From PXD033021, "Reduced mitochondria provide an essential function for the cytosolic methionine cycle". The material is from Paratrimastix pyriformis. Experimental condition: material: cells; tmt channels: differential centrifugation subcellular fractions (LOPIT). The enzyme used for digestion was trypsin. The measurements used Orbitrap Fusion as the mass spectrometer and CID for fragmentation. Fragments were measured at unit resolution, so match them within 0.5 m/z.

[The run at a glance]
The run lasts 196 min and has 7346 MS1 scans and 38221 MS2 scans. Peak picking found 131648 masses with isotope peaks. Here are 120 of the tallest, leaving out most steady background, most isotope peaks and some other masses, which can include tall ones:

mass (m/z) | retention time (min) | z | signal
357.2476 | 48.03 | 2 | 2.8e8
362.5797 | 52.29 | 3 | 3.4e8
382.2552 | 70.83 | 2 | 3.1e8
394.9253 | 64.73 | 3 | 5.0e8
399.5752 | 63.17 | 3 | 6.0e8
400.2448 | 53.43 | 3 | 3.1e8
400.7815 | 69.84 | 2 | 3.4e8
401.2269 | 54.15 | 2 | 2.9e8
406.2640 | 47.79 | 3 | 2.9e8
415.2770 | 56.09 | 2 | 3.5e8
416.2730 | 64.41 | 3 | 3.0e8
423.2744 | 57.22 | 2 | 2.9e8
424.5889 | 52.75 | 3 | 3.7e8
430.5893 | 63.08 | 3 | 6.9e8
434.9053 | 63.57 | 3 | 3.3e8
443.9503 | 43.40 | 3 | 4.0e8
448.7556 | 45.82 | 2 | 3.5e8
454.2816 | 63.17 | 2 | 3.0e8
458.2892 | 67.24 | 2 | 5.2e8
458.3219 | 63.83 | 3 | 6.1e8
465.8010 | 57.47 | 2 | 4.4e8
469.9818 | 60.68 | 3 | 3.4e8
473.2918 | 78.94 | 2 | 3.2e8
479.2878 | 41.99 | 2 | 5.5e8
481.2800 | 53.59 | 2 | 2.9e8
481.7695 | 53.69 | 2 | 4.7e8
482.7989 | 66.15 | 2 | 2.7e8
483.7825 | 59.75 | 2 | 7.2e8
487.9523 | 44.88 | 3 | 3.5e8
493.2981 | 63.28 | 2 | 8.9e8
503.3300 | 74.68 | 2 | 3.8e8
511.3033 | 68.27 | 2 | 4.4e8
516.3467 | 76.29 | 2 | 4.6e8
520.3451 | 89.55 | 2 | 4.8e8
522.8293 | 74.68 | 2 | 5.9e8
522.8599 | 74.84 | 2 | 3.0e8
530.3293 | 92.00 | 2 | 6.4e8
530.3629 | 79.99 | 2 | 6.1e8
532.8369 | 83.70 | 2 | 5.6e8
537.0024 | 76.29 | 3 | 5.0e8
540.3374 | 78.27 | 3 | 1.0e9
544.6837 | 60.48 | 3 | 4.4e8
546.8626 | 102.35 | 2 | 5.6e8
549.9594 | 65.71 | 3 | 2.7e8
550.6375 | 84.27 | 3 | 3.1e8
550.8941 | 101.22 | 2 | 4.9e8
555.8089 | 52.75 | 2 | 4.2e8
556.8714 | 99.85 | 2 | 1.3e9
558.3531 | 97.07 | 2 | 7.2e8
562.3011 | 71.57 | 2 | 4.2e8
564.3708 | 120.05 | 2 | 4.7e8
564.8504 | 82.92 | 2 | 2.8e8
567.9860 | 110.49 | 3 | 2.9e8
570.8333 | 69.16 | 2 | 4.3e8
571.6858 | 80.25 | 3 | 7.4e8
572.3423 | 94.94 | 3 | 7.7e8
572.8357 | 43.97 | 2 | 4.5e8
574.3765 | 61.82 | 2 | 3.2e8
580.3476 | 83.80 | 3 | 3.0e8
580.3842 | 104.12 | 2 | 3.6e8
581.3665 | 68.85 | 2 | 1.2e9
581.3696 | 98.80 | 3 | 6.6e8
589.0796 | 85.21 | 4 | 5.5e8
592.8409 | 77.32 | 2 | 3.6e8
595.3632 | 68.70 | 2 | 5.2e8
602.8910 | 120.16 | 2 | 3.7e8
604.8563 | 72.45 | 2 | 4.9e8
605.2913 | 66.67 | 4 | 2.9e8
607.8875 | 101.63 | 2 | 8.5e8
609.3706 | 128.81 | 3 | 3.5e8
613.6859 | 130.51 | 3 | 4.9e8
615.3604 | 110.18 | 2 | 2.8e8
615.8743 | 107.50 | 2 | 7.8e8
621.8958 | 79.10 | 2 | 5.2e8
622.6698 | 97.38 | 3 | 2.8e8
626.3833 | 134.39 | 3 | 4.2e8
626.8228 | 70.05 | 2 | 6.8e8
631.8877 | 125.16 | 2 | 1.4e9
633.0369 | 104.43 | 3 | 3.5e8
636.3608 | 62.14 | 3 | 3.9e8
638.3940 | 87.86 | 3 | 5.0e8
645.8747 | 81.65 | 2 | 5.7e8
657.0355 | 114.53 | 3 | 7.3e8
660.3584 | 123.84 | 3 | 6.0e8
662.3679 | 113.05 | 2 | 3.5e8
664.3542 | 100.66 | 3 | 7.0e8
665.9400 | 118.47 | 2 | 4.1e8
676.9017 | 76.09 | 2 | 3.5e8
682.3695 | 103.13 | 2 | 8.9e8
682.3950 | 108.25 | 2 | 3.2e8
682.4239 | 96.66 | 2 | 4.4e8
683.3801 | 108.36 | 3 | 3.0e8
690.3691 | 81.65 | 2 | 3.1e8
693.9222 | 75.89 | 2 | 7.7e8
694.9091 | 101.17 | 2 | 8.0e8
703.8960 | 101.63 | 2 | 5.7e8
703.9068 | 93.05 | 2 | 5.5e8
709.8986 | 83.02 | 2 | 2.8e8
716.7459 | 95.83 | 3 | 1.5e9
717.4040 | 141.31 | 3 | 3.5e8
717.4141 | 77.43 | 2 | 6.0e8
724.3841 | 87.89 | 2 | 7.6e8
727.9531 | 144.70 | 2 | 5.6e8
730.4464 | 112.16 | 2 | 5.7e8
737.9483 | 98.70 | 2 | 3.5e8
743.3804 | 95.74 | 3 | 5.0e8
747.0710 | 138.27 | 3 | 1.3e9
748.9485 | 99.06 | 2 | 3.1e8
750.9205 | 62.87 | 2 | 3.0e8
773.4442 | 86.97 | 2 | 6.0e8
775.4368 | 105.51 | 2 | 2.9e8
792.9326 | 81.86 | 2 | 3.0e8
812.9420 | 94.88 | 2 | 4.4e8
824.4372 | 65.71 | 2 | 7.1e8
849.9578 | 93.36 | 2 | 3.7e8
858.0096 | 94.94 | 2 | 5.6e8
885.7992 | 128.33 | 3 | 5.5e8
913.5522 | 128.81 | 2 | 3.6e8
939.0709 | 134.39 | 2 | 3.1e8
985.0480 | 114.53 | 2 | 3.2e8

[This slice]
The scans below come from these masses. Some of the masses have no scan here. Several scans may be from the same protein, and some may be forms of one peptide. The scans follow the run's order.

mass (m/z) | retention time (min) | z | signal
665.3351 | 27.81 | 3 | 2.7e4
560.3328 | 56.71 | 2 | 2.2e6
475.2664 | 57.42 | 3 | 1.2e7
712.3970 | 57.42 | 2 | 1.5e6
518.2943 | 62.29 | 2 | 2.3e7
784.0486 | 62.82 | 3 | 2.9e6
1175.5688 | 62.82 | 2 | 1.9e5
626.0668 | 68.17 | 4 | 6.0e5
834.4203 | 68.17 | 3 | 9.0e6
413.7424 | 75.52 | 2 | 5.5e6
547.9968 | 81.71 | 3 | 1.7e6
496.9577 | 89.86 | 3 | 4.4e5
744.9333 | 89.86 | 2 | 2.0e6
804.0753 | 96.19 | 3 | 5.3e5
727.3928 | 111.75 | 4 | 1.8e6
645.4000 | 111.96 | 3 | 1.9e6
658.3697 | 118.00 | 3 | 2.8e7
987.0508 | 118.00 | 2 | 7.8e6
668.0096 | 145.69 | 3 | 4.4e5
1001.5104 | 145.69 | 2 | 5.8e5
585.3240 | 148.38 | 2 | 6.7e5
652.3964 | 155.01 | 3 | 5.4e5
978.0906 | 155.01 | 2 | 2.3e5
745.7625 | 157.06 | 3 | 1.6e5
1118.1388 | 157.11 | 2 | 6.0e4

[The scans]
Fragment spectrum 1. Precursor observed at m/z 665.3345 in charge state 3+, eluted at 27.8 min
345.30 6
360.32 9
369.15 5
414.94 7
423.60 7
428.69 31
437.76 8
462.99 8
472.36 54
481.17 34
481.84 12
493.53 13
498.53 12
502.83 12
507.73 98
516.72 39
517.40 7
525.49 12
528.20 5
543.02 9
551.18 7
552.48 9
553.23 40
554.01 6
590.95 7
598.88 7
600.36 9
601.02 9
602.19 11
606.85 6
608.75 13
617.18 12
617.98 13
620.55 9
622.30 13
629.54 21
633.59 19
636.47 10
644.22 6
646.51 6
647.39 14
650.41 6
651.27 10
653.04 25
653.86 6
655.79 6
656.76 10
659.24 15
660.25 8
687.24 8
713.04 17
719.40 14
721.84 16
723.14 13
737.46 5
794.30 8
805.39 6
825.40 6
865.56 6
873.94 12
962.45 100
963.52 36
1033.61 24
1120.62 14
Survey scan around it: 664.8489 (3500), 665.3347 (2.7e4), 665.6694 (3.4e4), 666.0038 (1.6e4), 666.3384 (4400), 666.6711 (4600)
Top hit: [TMT6plex]-DAHPSHSAPAATATTSSR
Confidence: 99%
Peak identities: 962.45 y10+, 553.23 b3+, 516.72 b8++, 963.52 y10+ isotope, 481.17 b7++ or y15+++, 1033.61 y11+, 629.54 y13++, 719.40 b5-H2O+, 1120.62 y12+, 622.30 y6+, 723.14 y7+, 636.47 b11++, 601.02 b10++, 687.24 b12++, 794.30 y8+, 437.76 b6++, 517.40 y11++, 551.18 y5+, 865.56 y9+, 650.41 b4+, 345.30 b1+, 825.40 y17++, 737.46 b5+, 369.15 b5++

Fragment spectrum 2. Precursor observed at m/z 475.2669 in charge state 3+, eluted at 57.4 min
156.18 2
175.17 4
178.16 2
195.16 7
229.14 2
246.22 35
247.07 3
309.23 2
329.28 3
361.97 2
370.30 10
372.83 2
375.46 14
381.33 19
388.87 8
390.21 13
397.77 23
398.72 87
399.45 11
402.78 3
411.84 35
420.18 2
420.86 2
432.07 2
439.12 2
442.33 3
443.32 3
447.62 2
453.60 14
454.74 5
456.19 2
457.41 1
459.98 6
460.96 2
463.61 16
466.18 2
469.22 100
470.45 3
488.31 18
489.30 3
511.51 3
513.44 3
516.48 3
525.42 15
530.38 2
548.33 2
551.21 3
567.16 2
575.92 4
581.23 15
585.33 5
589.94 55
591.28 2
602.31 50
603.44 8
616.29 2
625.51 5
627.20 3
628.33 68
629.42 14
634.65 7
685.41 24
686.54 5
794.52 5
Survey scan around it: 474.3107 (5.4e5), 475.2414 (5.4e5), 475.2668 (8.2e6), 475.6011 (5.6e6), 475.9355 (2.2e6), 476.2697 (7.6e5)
Top hit: [TMT6plex]-VLADGHNLEAR
Confidence: 99%
Peak identities: 398.72 y7++, 628.33 b4+, 589.94 b9++, 602.31 y5+, 246.22 y2+, 411.84 b6++, 685.41 b5+, 488.31 y4+, 525.42 b8++, 581.23 b9-H2O++ or b9-NH3++, 629.42 b4+ isotope, 370.30 y6++, 603.44 y5+ isotope, 686.54 b5+ isotope, 625.51 b10++, 585.33 y5-NH3+, 175.17 y1+, 442.33 b2+, 489.30 y4+ isotope, 513.44 b3+, 329.28 b1+, 456.19 y8++, 229.14 y2-NH3+

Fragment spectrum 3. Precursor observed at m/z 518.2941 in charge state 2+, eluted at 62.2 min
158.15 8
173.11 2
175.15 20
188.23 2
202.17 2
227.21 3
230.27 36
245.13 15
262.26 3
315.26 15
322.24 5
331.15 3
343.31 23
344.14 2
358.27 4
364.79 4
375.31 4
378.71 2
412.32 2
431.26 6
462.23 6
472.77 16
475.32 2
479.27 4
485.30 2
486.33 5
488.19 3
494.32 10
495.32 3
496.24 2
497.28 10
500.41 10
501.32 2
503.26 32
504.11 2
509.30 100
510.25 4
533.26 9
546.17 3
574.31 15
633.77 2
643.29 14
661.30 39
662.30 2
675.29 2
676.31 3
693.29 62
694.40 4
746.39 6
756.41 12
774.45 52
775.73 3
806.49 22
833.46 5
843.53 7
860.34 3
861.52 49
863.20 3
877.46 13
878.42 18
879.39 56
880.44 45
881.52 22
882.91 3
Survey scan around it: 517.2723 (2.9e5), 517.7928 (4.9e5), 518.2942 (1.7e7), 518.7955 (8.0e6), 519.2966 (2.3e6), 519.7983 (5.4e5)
Top hit: [TMT6plex]-IC[Carbamidomethyl]ASLSR
Confidence: 99%
Peak identities: 509.30 p-H2O++, 693.29 y6+, 774.45 b5+, 861.52 b6+, 661.30 b4+, 503.26 b2+, 343.31 b1+, 175.15 y1+, 574.31 b3+, 315.26 a1+, 245.13 y2-NH3+, 643.29 b4-H2O+, 756.41 b5-H2O+, 533.26 y5+, 158.15 y1-NH3+, 843.53 b6-H2O+, 462.23 y4+, 746.39 a5+, 833.46 a6+, 694.40 y6+ isotope, 375.31 y3+, 358.27 y3-NH3+, 262.26 y2+, 676.31 y6-NH3+, 475.32 a2+, 675.29 y6-H2O+, 504.11 b2+ isotope, 662.30 b4+ isotope, 485.30 b2-H2O+

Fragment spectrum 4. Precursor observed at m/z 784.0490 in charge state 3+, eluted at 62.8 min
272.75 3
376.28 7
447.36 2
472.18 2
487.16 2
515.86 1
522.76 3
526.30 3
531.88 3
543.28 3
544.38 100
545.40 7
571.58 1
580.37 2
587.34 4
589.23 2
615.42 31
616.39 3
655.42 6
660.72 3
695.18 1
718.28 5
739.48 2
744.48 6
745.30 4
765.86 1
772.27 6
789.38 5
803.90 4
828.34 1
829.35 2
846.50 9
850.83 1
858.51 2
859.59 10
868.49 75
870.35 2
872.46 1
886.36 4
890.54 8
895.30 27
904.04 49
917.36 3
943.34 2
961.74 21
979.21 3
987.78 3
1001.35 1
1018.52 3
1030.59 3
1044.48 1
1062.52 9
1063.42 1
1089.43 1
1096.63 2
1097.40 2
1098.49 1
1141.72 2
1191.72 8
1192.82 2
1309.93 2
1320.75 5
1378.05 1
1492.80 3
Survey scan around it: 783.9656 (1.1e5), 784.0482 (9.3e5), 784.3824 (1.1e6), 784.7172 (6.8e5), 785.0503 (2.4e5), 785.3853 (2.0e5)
Top hit: [TMT6plex]-ETEEATATEEGDNEAPAK[TMT6plex]
Confidence: 99%
Peak identities: 544.38 y3+, 868.49 b14++, 904.04 b15++, 615.42 y4+, 895.30 b15-H2O++ or b15-NH3++, 859.59 b14-H2O++, 1062.52 b8+, 1191.72 b9+, 890.54 b6+, 545.40 y3+ isotope, 376.28 y1+, 744.48 y5+, 1320.75 b10+, 718.28 b4+, 789.38 b5+, 587.34 b9-H2O++, 803.90 b13++, 616.39 y4+ isotope, 660.72 b10++, 526.30 y3-H2O+, 272.75 y3++, 1492.80 b12+, 1030.59 y8+, 589.23 b3+, 447.36 y2+, 858.51 y6+, 1192.82 b9+ isotope, 1063.42 b8+ isotope

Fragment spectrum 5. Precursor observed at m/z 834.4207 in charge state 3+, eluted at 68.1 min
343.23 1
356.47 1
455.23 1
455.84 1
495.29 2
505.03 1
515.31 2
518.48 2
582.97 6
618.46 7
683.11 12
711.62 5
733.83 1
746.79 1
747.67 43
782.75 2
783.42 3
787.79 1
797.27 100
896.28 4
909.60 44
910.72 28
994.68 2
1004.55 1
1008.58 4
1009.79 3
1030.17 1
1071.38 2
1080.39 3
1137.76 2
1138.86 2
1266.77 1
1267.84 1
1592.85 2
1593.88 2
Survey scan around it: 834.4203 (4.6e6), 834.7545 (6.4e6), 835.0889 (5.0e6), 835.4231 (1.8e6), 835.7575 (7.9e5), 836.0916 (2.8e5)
Top hit: [TMT6plex]-QHPGGEEAEAEEVPTPVATPAR
Confidence: 90%
Peak identities: 797.27 b13++, 909.60 y9+, 747.67 b12++, 910.72 y9+ isotope, 683.11 b11++, 618.46 b10++, 582.97 b9++, 711.62 y7+, 1008.58 y10+, 896.28 b15++, 1080.39 b19++, 1137.76 y11+, 495.29 b2+, 1138.86 y11+ isotope, 1593.88 b13+ isotope, 1592.85 b13+, 1266.77 y12+

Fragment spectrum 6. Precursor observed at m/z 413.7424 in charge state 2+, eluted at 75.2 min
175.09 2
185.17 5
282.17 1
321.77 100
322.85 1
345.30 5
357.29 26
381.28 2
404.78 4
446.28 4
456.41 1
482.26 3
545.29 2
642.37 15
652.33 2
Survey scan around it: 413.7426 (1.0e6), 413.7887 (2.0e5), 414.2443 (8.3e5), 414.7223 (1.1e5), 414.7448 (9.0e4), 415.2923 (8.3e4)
Top hit: [Acetyl]-AAPVTGLR
Confidence: 99%
Peak identities: 321.77 y6++, 357.29 y7++, 642.37 y6+, 185.17 b2+, 345.30 y3+, 446.28 y4+, 404.78 p-H2O++, 482.26 b5+, 545.29 y5+, 652.33 b7+, 381.28 b4+, 175.09 y1+, 282.17 b3+

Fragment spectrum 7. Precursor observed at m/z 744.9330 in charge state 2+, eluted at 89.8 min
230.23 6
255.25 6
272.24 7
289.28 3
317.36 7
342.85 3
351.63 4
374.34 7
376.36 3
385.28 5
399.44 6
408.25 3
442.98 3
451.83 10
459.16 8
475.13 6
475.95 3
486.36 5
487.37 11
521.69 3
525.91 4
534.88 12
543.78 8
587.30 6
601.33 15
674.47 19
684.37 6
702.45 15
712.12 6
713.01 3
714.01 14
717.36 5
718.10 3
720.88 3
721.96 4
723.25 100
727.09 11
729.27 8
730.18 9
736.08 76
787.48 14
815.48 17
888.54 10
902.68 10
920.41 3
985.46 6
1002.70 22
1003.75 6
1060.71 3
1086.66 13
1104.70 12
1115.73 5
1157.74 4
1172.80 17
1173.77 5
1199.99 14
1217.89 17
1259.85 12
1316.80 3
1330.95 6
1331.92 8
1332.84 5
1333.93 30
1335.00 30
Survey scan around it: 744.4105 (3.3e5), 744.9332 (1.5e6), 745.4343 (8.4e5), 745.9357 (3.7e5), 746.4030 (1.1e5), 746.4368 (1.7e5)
Top hit: [TMT6plex]-SGLNTLSTTLPR
Confidence: 99%
Peak identities: 736.08 p-H2O++, 1002.70 y9+, 674.47 y6+, 815.48 b6+, 1217.89 b10+, 1172.80 y11+, 702.45 b5+, 601.33 b4+, 787.48 y7+, 1086.66 b9-H2O+, 1104.70 b9+, 487.37 b3+, 902.68 b7+, 888.54 y8+, 459.16 a3+, 317.36 b1+, 374.34 b2+, 272.24 y2+, 587.30 y5+, 255.25 y2-NH3+, 684.37 b5-H2O+, 1115.73 y10+, 486.36 y4+, 385.28 y3+, 1173.77 y11+ isotope, 289.28 a1+

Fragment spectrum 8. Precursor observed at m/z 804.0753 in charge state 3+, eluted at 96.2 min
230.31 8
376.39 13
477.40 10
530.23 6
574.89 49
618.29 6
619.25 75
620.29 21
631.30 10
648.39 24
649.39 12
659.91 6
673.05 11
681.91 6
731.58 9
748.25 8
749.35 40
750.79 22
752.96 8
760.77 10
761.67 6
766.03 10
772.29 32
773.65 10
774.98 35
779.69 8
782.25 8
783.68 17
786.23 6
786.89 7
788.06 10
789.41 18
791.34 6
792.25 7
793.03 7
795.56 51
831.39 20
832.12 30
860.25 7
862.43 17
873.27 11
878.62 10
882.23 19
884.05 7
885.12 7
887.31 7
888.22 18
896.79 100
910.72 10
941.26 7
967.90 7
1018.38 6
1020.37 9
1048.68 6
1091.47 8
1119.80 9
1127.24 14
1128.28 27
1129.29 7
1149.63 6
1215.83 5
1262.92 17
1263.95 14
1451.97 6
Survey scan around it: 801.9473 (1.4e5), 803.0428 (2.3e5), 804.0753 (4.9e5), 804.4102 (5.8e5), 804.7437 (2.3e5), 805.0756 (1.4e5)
Top hit: [TMT6plex]-C[Carbamidomethyl]NDEREDLTWITGNTK[TMT6plex]
Confidence: 99%
Peak identities: 896.79 y13++, 619.25 b3+, 574.89 b7++, 749.35 y5+, 774.98 b10++, 832.12 y12++, 648.39 y4+, 620.29 b3+ isotope, 831.39 b11++, 882.23 b12++, 1262.92 y9+, 862.43 y6+, 1263.95 y9+ isotope, 376.39 y1+, 649.39 y4+ isotope, 673.05 b9-H2O++, 766.03 b10-H2O++, 477.40 y2+, 631.30 b8++ or y4-NH3+, 910.72 b13++, 748.25 b4+, 967.90 b14++, 681.91 b9++, 1149.63 y8+, 1048.68 y7+

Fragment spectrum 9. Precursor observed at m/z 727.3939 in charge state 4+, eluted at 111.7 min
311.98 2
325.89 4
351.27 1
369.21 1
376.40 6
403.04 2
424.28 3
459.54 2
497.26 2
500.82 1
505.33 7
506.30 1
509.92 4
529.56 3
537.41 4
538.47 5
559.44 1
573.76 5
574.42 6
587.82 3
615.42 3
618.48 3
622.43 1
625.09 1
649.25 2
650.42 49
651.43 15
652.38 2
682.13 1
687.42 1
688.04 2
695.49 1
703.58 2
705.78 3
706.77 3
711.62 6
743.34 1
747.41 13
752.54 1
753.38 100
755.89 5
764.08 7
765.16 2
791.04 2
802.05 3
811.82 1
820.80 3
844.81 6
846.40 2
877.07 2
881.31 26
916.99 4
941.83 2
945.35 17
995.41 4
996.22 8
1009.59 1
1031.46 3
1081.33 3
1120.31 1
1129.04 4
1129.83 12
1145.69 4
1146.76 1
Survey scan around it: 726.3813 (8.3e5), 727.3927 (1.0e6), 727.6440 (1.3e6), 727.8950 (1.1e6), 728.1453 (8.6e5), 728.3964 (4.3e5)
Top hit: [TMT6plex]-GHIIPGLTGAPAEADHMYVELEK[TMT6plex]
Confidence: 99%
Peak identities: 753.38 y19+++, 650.42 b4+, 881.31 y13++, 945.35 y15++, 651.43 b4+ isotope, 747.41 y4+ or b5+, 376.40 y1+, 538.47 b9++, 1129.04 y19++, 509.92 b8++, 995.41 y16++, 537.41 b3+, 325.89 b4++, 618.48 y3+, 424.28 b2+, 846.40 y5+

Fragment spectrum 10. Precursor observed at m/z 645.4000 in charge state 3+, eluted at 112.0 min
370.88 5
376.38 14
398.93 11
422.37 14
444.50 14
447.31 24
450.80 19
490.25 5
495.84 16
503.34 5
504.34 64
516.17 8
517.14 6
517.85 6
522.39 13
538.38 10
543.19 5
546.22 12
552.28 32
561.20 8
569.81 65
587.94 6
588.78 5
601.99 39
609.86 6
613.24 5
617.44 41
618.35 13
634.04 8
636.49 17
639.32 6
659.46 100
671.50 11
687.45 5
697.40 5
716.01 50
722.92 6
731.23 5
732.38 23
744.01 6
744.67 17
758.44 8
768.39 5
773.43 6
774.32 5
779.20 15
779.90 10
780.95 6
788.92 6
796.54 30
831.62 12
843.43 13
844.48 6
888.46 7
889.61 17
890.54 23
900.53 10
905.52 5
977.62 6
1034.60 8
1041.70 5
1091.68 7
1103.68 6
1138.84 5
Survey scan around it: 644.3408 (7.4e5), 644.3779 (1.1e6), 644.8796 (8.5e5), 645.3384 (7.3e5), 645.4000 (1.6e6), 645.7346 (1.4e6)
Top hit: [TMT6plex]-DRVPVPPLVDLGAK[TMT6plex]
Confidence: 99%
Peak identities: 659.46 b10++, 569.81 y9++, 504.34 y3+, 716.01 b11++, 617.44 y4+, 601.99 b9++, 552.28 b8++, 796.54 b5+, 447.31 y2+, 732.38 y5+, 744.67 b12++, 495.84 b7++, 376.38 y1+, 618.35 y4+ isotope, 831.62 y6+, 398.93 b5++, 779.90 b13++, 1103.68 b8+, 697.40 b4+, 1041.70 y8+, 1138.84 y9+

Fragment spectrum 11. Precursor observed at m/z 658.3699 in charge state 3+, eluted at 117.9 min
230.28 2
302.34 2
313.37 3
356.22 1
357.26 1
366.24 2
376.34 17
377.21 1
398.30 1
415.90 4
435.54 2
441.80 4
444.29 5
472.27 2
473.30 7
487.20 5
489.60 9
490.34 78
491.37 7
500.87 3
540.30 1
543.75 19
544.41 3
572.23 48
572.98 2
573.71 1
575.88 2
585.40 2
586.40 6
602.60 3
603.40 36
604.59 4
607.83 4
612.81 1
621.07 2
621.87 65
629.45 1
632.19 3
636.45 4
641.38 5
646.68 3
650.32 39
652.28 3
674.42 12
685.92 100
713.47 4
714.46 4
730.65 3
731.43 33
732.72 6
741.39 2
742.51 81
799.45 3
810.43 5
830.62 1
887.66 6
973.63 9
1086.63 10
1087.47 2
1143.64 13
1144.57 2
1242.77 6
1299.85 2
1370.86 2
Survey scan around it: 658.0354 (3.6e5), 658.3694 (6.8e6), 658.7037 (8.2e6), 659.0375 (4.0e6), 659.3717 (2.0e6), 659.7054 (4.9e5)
Top hit: [TMT6plex]-YGSIC[Carbamidomethyl]YLGVGAINK[TMT6plex]
Confidence: 99%
Peak identities: 685.92 b11++, 742.51 b12++, 490.34 y2+, 621.87 b9++, 572.23 b8++, 650.32 b4+ or b10++, 603.40 y3+, 731.43 y5+, 543.75 b7++, 376.34 y1+, 1143.64 b8+, 674.42 y4+, 1086.63 b7+, 973.63 b6+, 473.30 y2-NH3+, 491.37 y2+ isotope, 887.66 y7+, 586.40 y3-NH3+, 1242.77 b9+, 641.38 b10-H2O++, 810.43 b5+, 444.29 y7++, 714.46 y5-NH3+, 604.59 y3+ isotope, 415.90 y6++, 713.47 y5-H2O+, 799.45 b13++, 500.87 y8++, 585.40 y3-H2O+, 1370.86 b11+, 472.27 y2-H2O+, 1087.47 b7+ isotope, 1144.57 b8+ isotope, 377.21 y1+ isotope

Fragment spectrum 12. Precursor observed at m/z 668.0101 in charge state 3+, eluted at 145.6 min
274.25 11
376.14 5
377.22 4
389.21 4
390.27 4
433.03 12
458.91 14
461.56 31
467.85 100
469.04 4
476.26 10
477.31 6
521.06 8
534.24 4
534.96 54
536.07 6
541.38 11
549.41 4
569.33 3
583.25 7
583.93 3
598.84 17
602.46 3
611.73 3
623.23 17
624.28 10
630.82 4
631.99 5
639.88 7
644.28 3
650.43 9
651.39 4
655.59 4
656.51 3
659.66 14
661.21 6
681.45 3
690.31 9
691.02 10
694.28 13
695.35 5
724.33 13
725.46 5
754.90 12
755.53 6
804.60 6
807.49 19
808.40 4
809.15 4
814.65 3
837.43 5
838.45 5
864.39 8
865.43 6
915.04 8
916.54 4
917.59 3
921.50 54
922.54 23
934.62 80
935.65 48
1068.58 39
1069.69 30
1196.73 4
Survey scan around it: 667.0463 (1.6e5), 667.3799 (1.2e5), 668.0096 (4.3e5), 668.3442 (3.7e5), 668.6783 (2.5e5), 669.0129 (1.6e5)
Top hit: [TMT6plex]-YDDALGGFPLTFSDVR
Confidence: 99%
Peak identities: 467.85 y8++, 934.62 y8+, 921.50 b7+, 534.96 b8++, 935.65 y8+ isotope, 1068.58 b8+, 461.56 b7++, 1069.69 b8+ isotope, 922.54 b7+ isotope, 807.49 b5+ or b13++, 623.23 b3+ or y5+, 458.91 y8-H2O++, 694.28 b4+, 724.33 y6+, 433.03 b6++, 754.90 b12-H2O++, 541.38 y9++, 274.25 y2+, 476.26 y4+, 690.31 y13++ or b11++, 864.39 b6+, 639.88 b10++, 695.35 b4+ isotope, 725.46 y6+ isotope, 837.43 y7+, 389.21 y3+

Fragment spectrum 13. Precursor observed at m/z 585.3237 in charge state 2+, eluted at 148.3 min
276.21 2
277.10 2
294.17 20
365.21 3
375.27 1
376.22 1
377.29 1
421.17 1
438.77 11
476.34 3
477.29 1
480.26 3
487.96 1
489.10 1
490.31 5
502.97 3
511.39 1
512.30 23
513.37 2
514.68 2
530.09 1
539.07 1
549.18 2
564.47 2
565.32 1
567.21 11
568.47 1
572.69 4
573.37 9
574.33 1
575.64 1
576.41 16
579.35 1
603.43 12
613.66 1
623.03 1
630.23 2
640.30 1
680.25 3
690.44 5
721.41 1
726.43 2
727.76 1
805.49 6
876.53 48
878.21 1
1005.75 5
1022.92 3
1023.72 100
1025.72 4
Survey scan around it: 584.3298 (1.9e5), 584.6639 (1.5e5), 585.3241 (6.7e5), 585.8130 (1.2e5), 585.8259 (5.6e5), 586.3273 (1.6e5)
Top hit: unidentified

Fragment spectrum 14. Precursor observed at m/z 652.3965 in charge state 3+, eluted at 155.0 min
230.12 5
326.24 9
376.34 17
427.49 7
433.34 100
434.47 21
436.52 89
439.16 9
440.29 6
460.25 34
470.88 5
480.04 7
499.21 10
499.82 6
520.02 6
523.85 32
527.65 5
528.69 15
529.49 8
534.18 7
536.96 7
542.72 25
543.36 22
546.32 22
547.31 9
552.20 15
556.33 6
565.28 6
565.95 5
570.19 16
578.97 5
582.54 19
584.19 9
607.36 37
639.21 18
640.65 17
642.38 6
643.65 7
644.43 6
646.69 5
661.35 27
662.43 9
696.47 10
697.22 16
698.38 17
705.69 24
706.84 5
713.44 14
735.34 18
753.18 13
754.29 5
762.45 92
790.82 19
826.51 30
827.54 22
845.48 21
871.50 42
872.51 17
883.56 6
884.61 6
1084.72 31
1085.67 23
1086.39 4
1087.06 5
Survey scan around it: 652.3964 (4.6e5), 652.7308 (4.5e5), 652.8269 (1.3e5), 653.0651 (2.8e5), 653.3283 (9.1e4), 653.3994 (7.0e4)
Top hit: [TMT6plex]-WILAIGGGSPIDLGK[TMT6plex]
Confidence: 99%
Peak identities: 433.34 y2+, 436.52 y6++, 871.50 y6+, 1084.72 b9+, 826.51 b5+, 661.35 y4+, 542.72 b9++, 705.69 b12++ or y13-NH3++, 1085.67 b9+ isotope, 546.32 y3+, 434.47 y2+ isotope, 790.82 b14++, 582.54 b10-H2O++, 376.34 y1+, 872.51 y6+ isotope, 713.44 b4+, 499.21 b8++ or y8-H2O++, 662.43 y4+ isotope, 547.31 y3+ isotope, 536.96 y9++, 480.04 y7++, 642.38 b3+, 565.28 y10++, 556.33 y10-H2O++, 883.56 b6+

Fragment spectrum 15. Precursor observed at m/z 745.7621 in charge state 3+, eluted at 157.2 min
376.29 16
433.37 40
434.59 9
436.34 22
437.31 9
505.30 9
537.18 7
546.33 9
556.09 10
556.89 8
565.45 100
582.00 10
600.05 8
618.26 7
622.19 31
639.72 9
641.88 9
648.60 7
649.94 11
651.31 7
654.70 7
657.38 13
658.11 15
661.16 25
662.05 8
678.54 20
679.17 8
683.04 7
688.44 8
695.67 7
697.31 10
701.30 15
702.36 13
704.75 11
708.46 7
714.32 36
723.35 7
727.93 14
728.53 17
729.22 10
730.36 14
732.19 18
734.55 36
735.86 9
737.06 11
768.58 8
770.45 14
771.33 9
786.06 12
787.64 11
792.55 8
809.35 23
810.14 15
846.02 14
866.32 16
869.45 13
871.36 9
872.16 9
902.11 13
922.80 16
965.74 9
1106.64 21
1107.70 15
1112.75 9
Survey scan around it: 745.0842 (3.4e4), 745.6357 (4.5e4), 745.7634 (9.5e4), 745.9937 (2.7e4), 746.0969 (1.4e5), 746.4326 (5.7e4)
Compared with scan 14, this peptide measures about 280.10 Da heavier. Shared peaks include scan 14's y1+, y2+, y3+, y6+, y9++ and y10++. Shifted by that mass, divided by the ion's charge: that scan's b5+ to 1106.64 (b10+ here), b9++ to 683.04 (b14++ here).
Top hit: ALNPNWILAIGGGSPIDLGK[TMT6plex]
Confidence: 99%
Peak identities: 565.45 y10++, 433.37 y2+, 714.32 y13++, 622.19 y11++, 809.35 b7+, 1106.64 b10+, 376.29 y1+, 1107.70 b10+ isotope, 770.45 y14++, 657.38 y12++, 902.11 b18++, 871.36 y6+, 546.33 y3+, 537.18 y9++, 683.04 b14++, 648.60 y12-H2O++

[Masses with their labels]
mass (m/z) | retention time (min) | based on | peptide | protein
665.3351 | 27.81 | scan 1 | [TMT6plex]-DAHPSHSAPAATATTSSR | DNA-directed RNA polymerase I subunit RPA43 (A0ABQ8U8G3)
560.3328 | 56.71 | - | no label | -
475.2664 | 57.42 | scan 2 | [TMT6plex]-VLADGHNLEAR | Long-chain primary alcohol dehydrogenase AdhA (A0ABQ8UM26)
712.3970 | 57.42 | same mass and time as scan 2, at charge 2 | [TMT6plex]-VLADGHNLEAR | Long-chain primary alcohol dehydrogenase AdhA (A0ABQ8UM26)
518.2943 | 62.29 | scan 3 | [TMT6plex]-IC[Carbamidomethyl]ASLSR | Long-chain primary alcohol dehydrogenase AdhA (A0ABQ8UM26)
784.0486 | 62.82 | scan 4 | [TMT6plex]-ETEEATATEEGDNEAPAK[TMT6plex] | DNA-directed RNA polymerase I subunit RPA43 (A0ABQ8U8G3)
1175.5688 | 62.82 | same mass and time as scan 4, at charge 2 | [TMT6plex]-ETEEATATEEGDNEAPAK[TMT6plex] | DNA-directed RNA polymerase I subunit RPA43 (A0ABQ8U8G3)
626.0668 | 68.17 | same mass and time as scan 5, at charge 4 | [TMT6plex]-QHPGGEEAEAEEVPTPVATPAR | DNA-directed RNA polymerase I subunit RPA43 (A0ABQ8U8G3)
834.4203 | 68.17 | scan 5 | [TMT6plex]-QHPGGEEAEAEEVPTPVATPAR | DNA-directed RNA polymerase I subunit RPA43 (A0ABQ8U8G3)
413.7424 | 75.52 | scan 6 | [Acetyl]-AAPVTGLR | DNA-directed RNA polymerase I subunit RPA43 (A0ABQ8U8G3)
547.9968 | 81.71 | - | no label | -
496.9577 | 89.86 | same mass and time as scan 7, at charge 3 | [TMT6plex]-SGLNTLSTTLPR | Lariat debranching enzyme (A0ABQ8UQE0)
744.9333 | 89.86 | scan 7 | [TMT6plex]-SGLNTLSTTLPR | Lariat debranching enzyme (A0ABQ8UQE0)
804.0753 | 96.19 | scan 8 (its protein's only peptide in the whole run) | [TMT6plex]-C[Carbamidomethyl]NDEREDLTWITGNTK[TMT6plex] | RBR-type E3 ubiquitin transferase (A0ABQ8UBV6) (rests on one peptide)
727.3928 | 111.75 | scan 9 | [TMT6plex]-GHIIPGLTGAPAEADHMYVELEK[TMT6plex] | Long-chain primary alcohol dehydrogenase AdhA (A0ABQ8UM26)
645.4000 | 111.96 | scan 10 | [TMT6plex]-DRVPVPPLVDLGAK[TMT6plex] | Lariat debranching enzyme (A0ABQ8UQE0)
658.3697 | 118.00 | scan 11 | [TMT6plex]-YGSIC[Carbamidomethyl]YLGVGAINK[TMT6plex] | Long-chain primary alcohol dehydrogenase AdhA (A0ABQ8UM26)
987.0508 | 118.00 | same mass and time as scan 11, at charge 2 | [TMT6plex]-YGSIC[Carbamidomethyl]YLGVGAINK[TMT6plex] | Long-chain primary alcohol dehydrogenase AdhA (A0ABQ8UM26)
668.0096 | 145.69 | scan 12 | [TMT6plex]-YDDALGGFPLTFSDVR | DNA-directed RNA polymerase I subunit RPA43 (A0ABQ8U8G3)
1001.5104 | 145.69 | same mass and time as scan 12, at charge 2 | [TMT6plex]-YDDALGGFPLTFSDVR | DNA-directed RNA polymerase I subunit RPA43 (A0ABQ8U8G3)
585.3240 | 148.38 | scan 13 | no label | -
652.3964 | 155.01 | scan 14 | [TMT6plex]-WILAIGGGSPIDLGK[TMT6plex] | Long-chain primary alcohol dehydrogenase AdhA (A0ABQ8UM26)
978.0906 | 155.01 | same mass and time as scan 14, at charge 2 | [TMT6plex]-WILAIGGGSPIDLGK[TMT6plex] | Long-chain primary alcohol dehydrogenase AdhA (A0ABQ8UM26)
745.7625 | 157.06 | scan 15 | ALNPNWILAIGGGSPIDLGK[TMT6plex] | Long-chain primary alcohol dehydrogenase AdhA (A0ABQ8UM26)
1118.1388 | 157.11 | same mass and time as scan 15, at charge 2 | ALNPNWILAIGGGSPIDLGK[TMT6plex] | Long-chain primary alcohol dehydrogenase AdhA (A0ABQ8UM26)

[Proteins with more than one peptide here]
- Scans 1, 4, 5, 6 and 12: 5 peptides of DNA-directed RNA polymerase I subunit RPA43 (PAPYR_10513, A0ABQ8U8G3). These scans cover residues 2-9, 42-57, 244-261, 292-313 and 349-366 of its 384 residues.
- Scans 2, 3, 9, 11, 14 and 15: 6 peptides of Long-chain primary alcohol dehydrogenase AdhA (PAPYR_3614, A0ABQ8UM26). These scans cover residues 30-43, 112-131, 206-212, 257-267 and 333-355 of its 420 residues.
- Scans 7 and 10: 2 peptides of Lariat debranching enzyme (PAPYR_2422, A0ABQ8UQE0). These scans cover residues 136-149 and 251-262 of its 865 residues.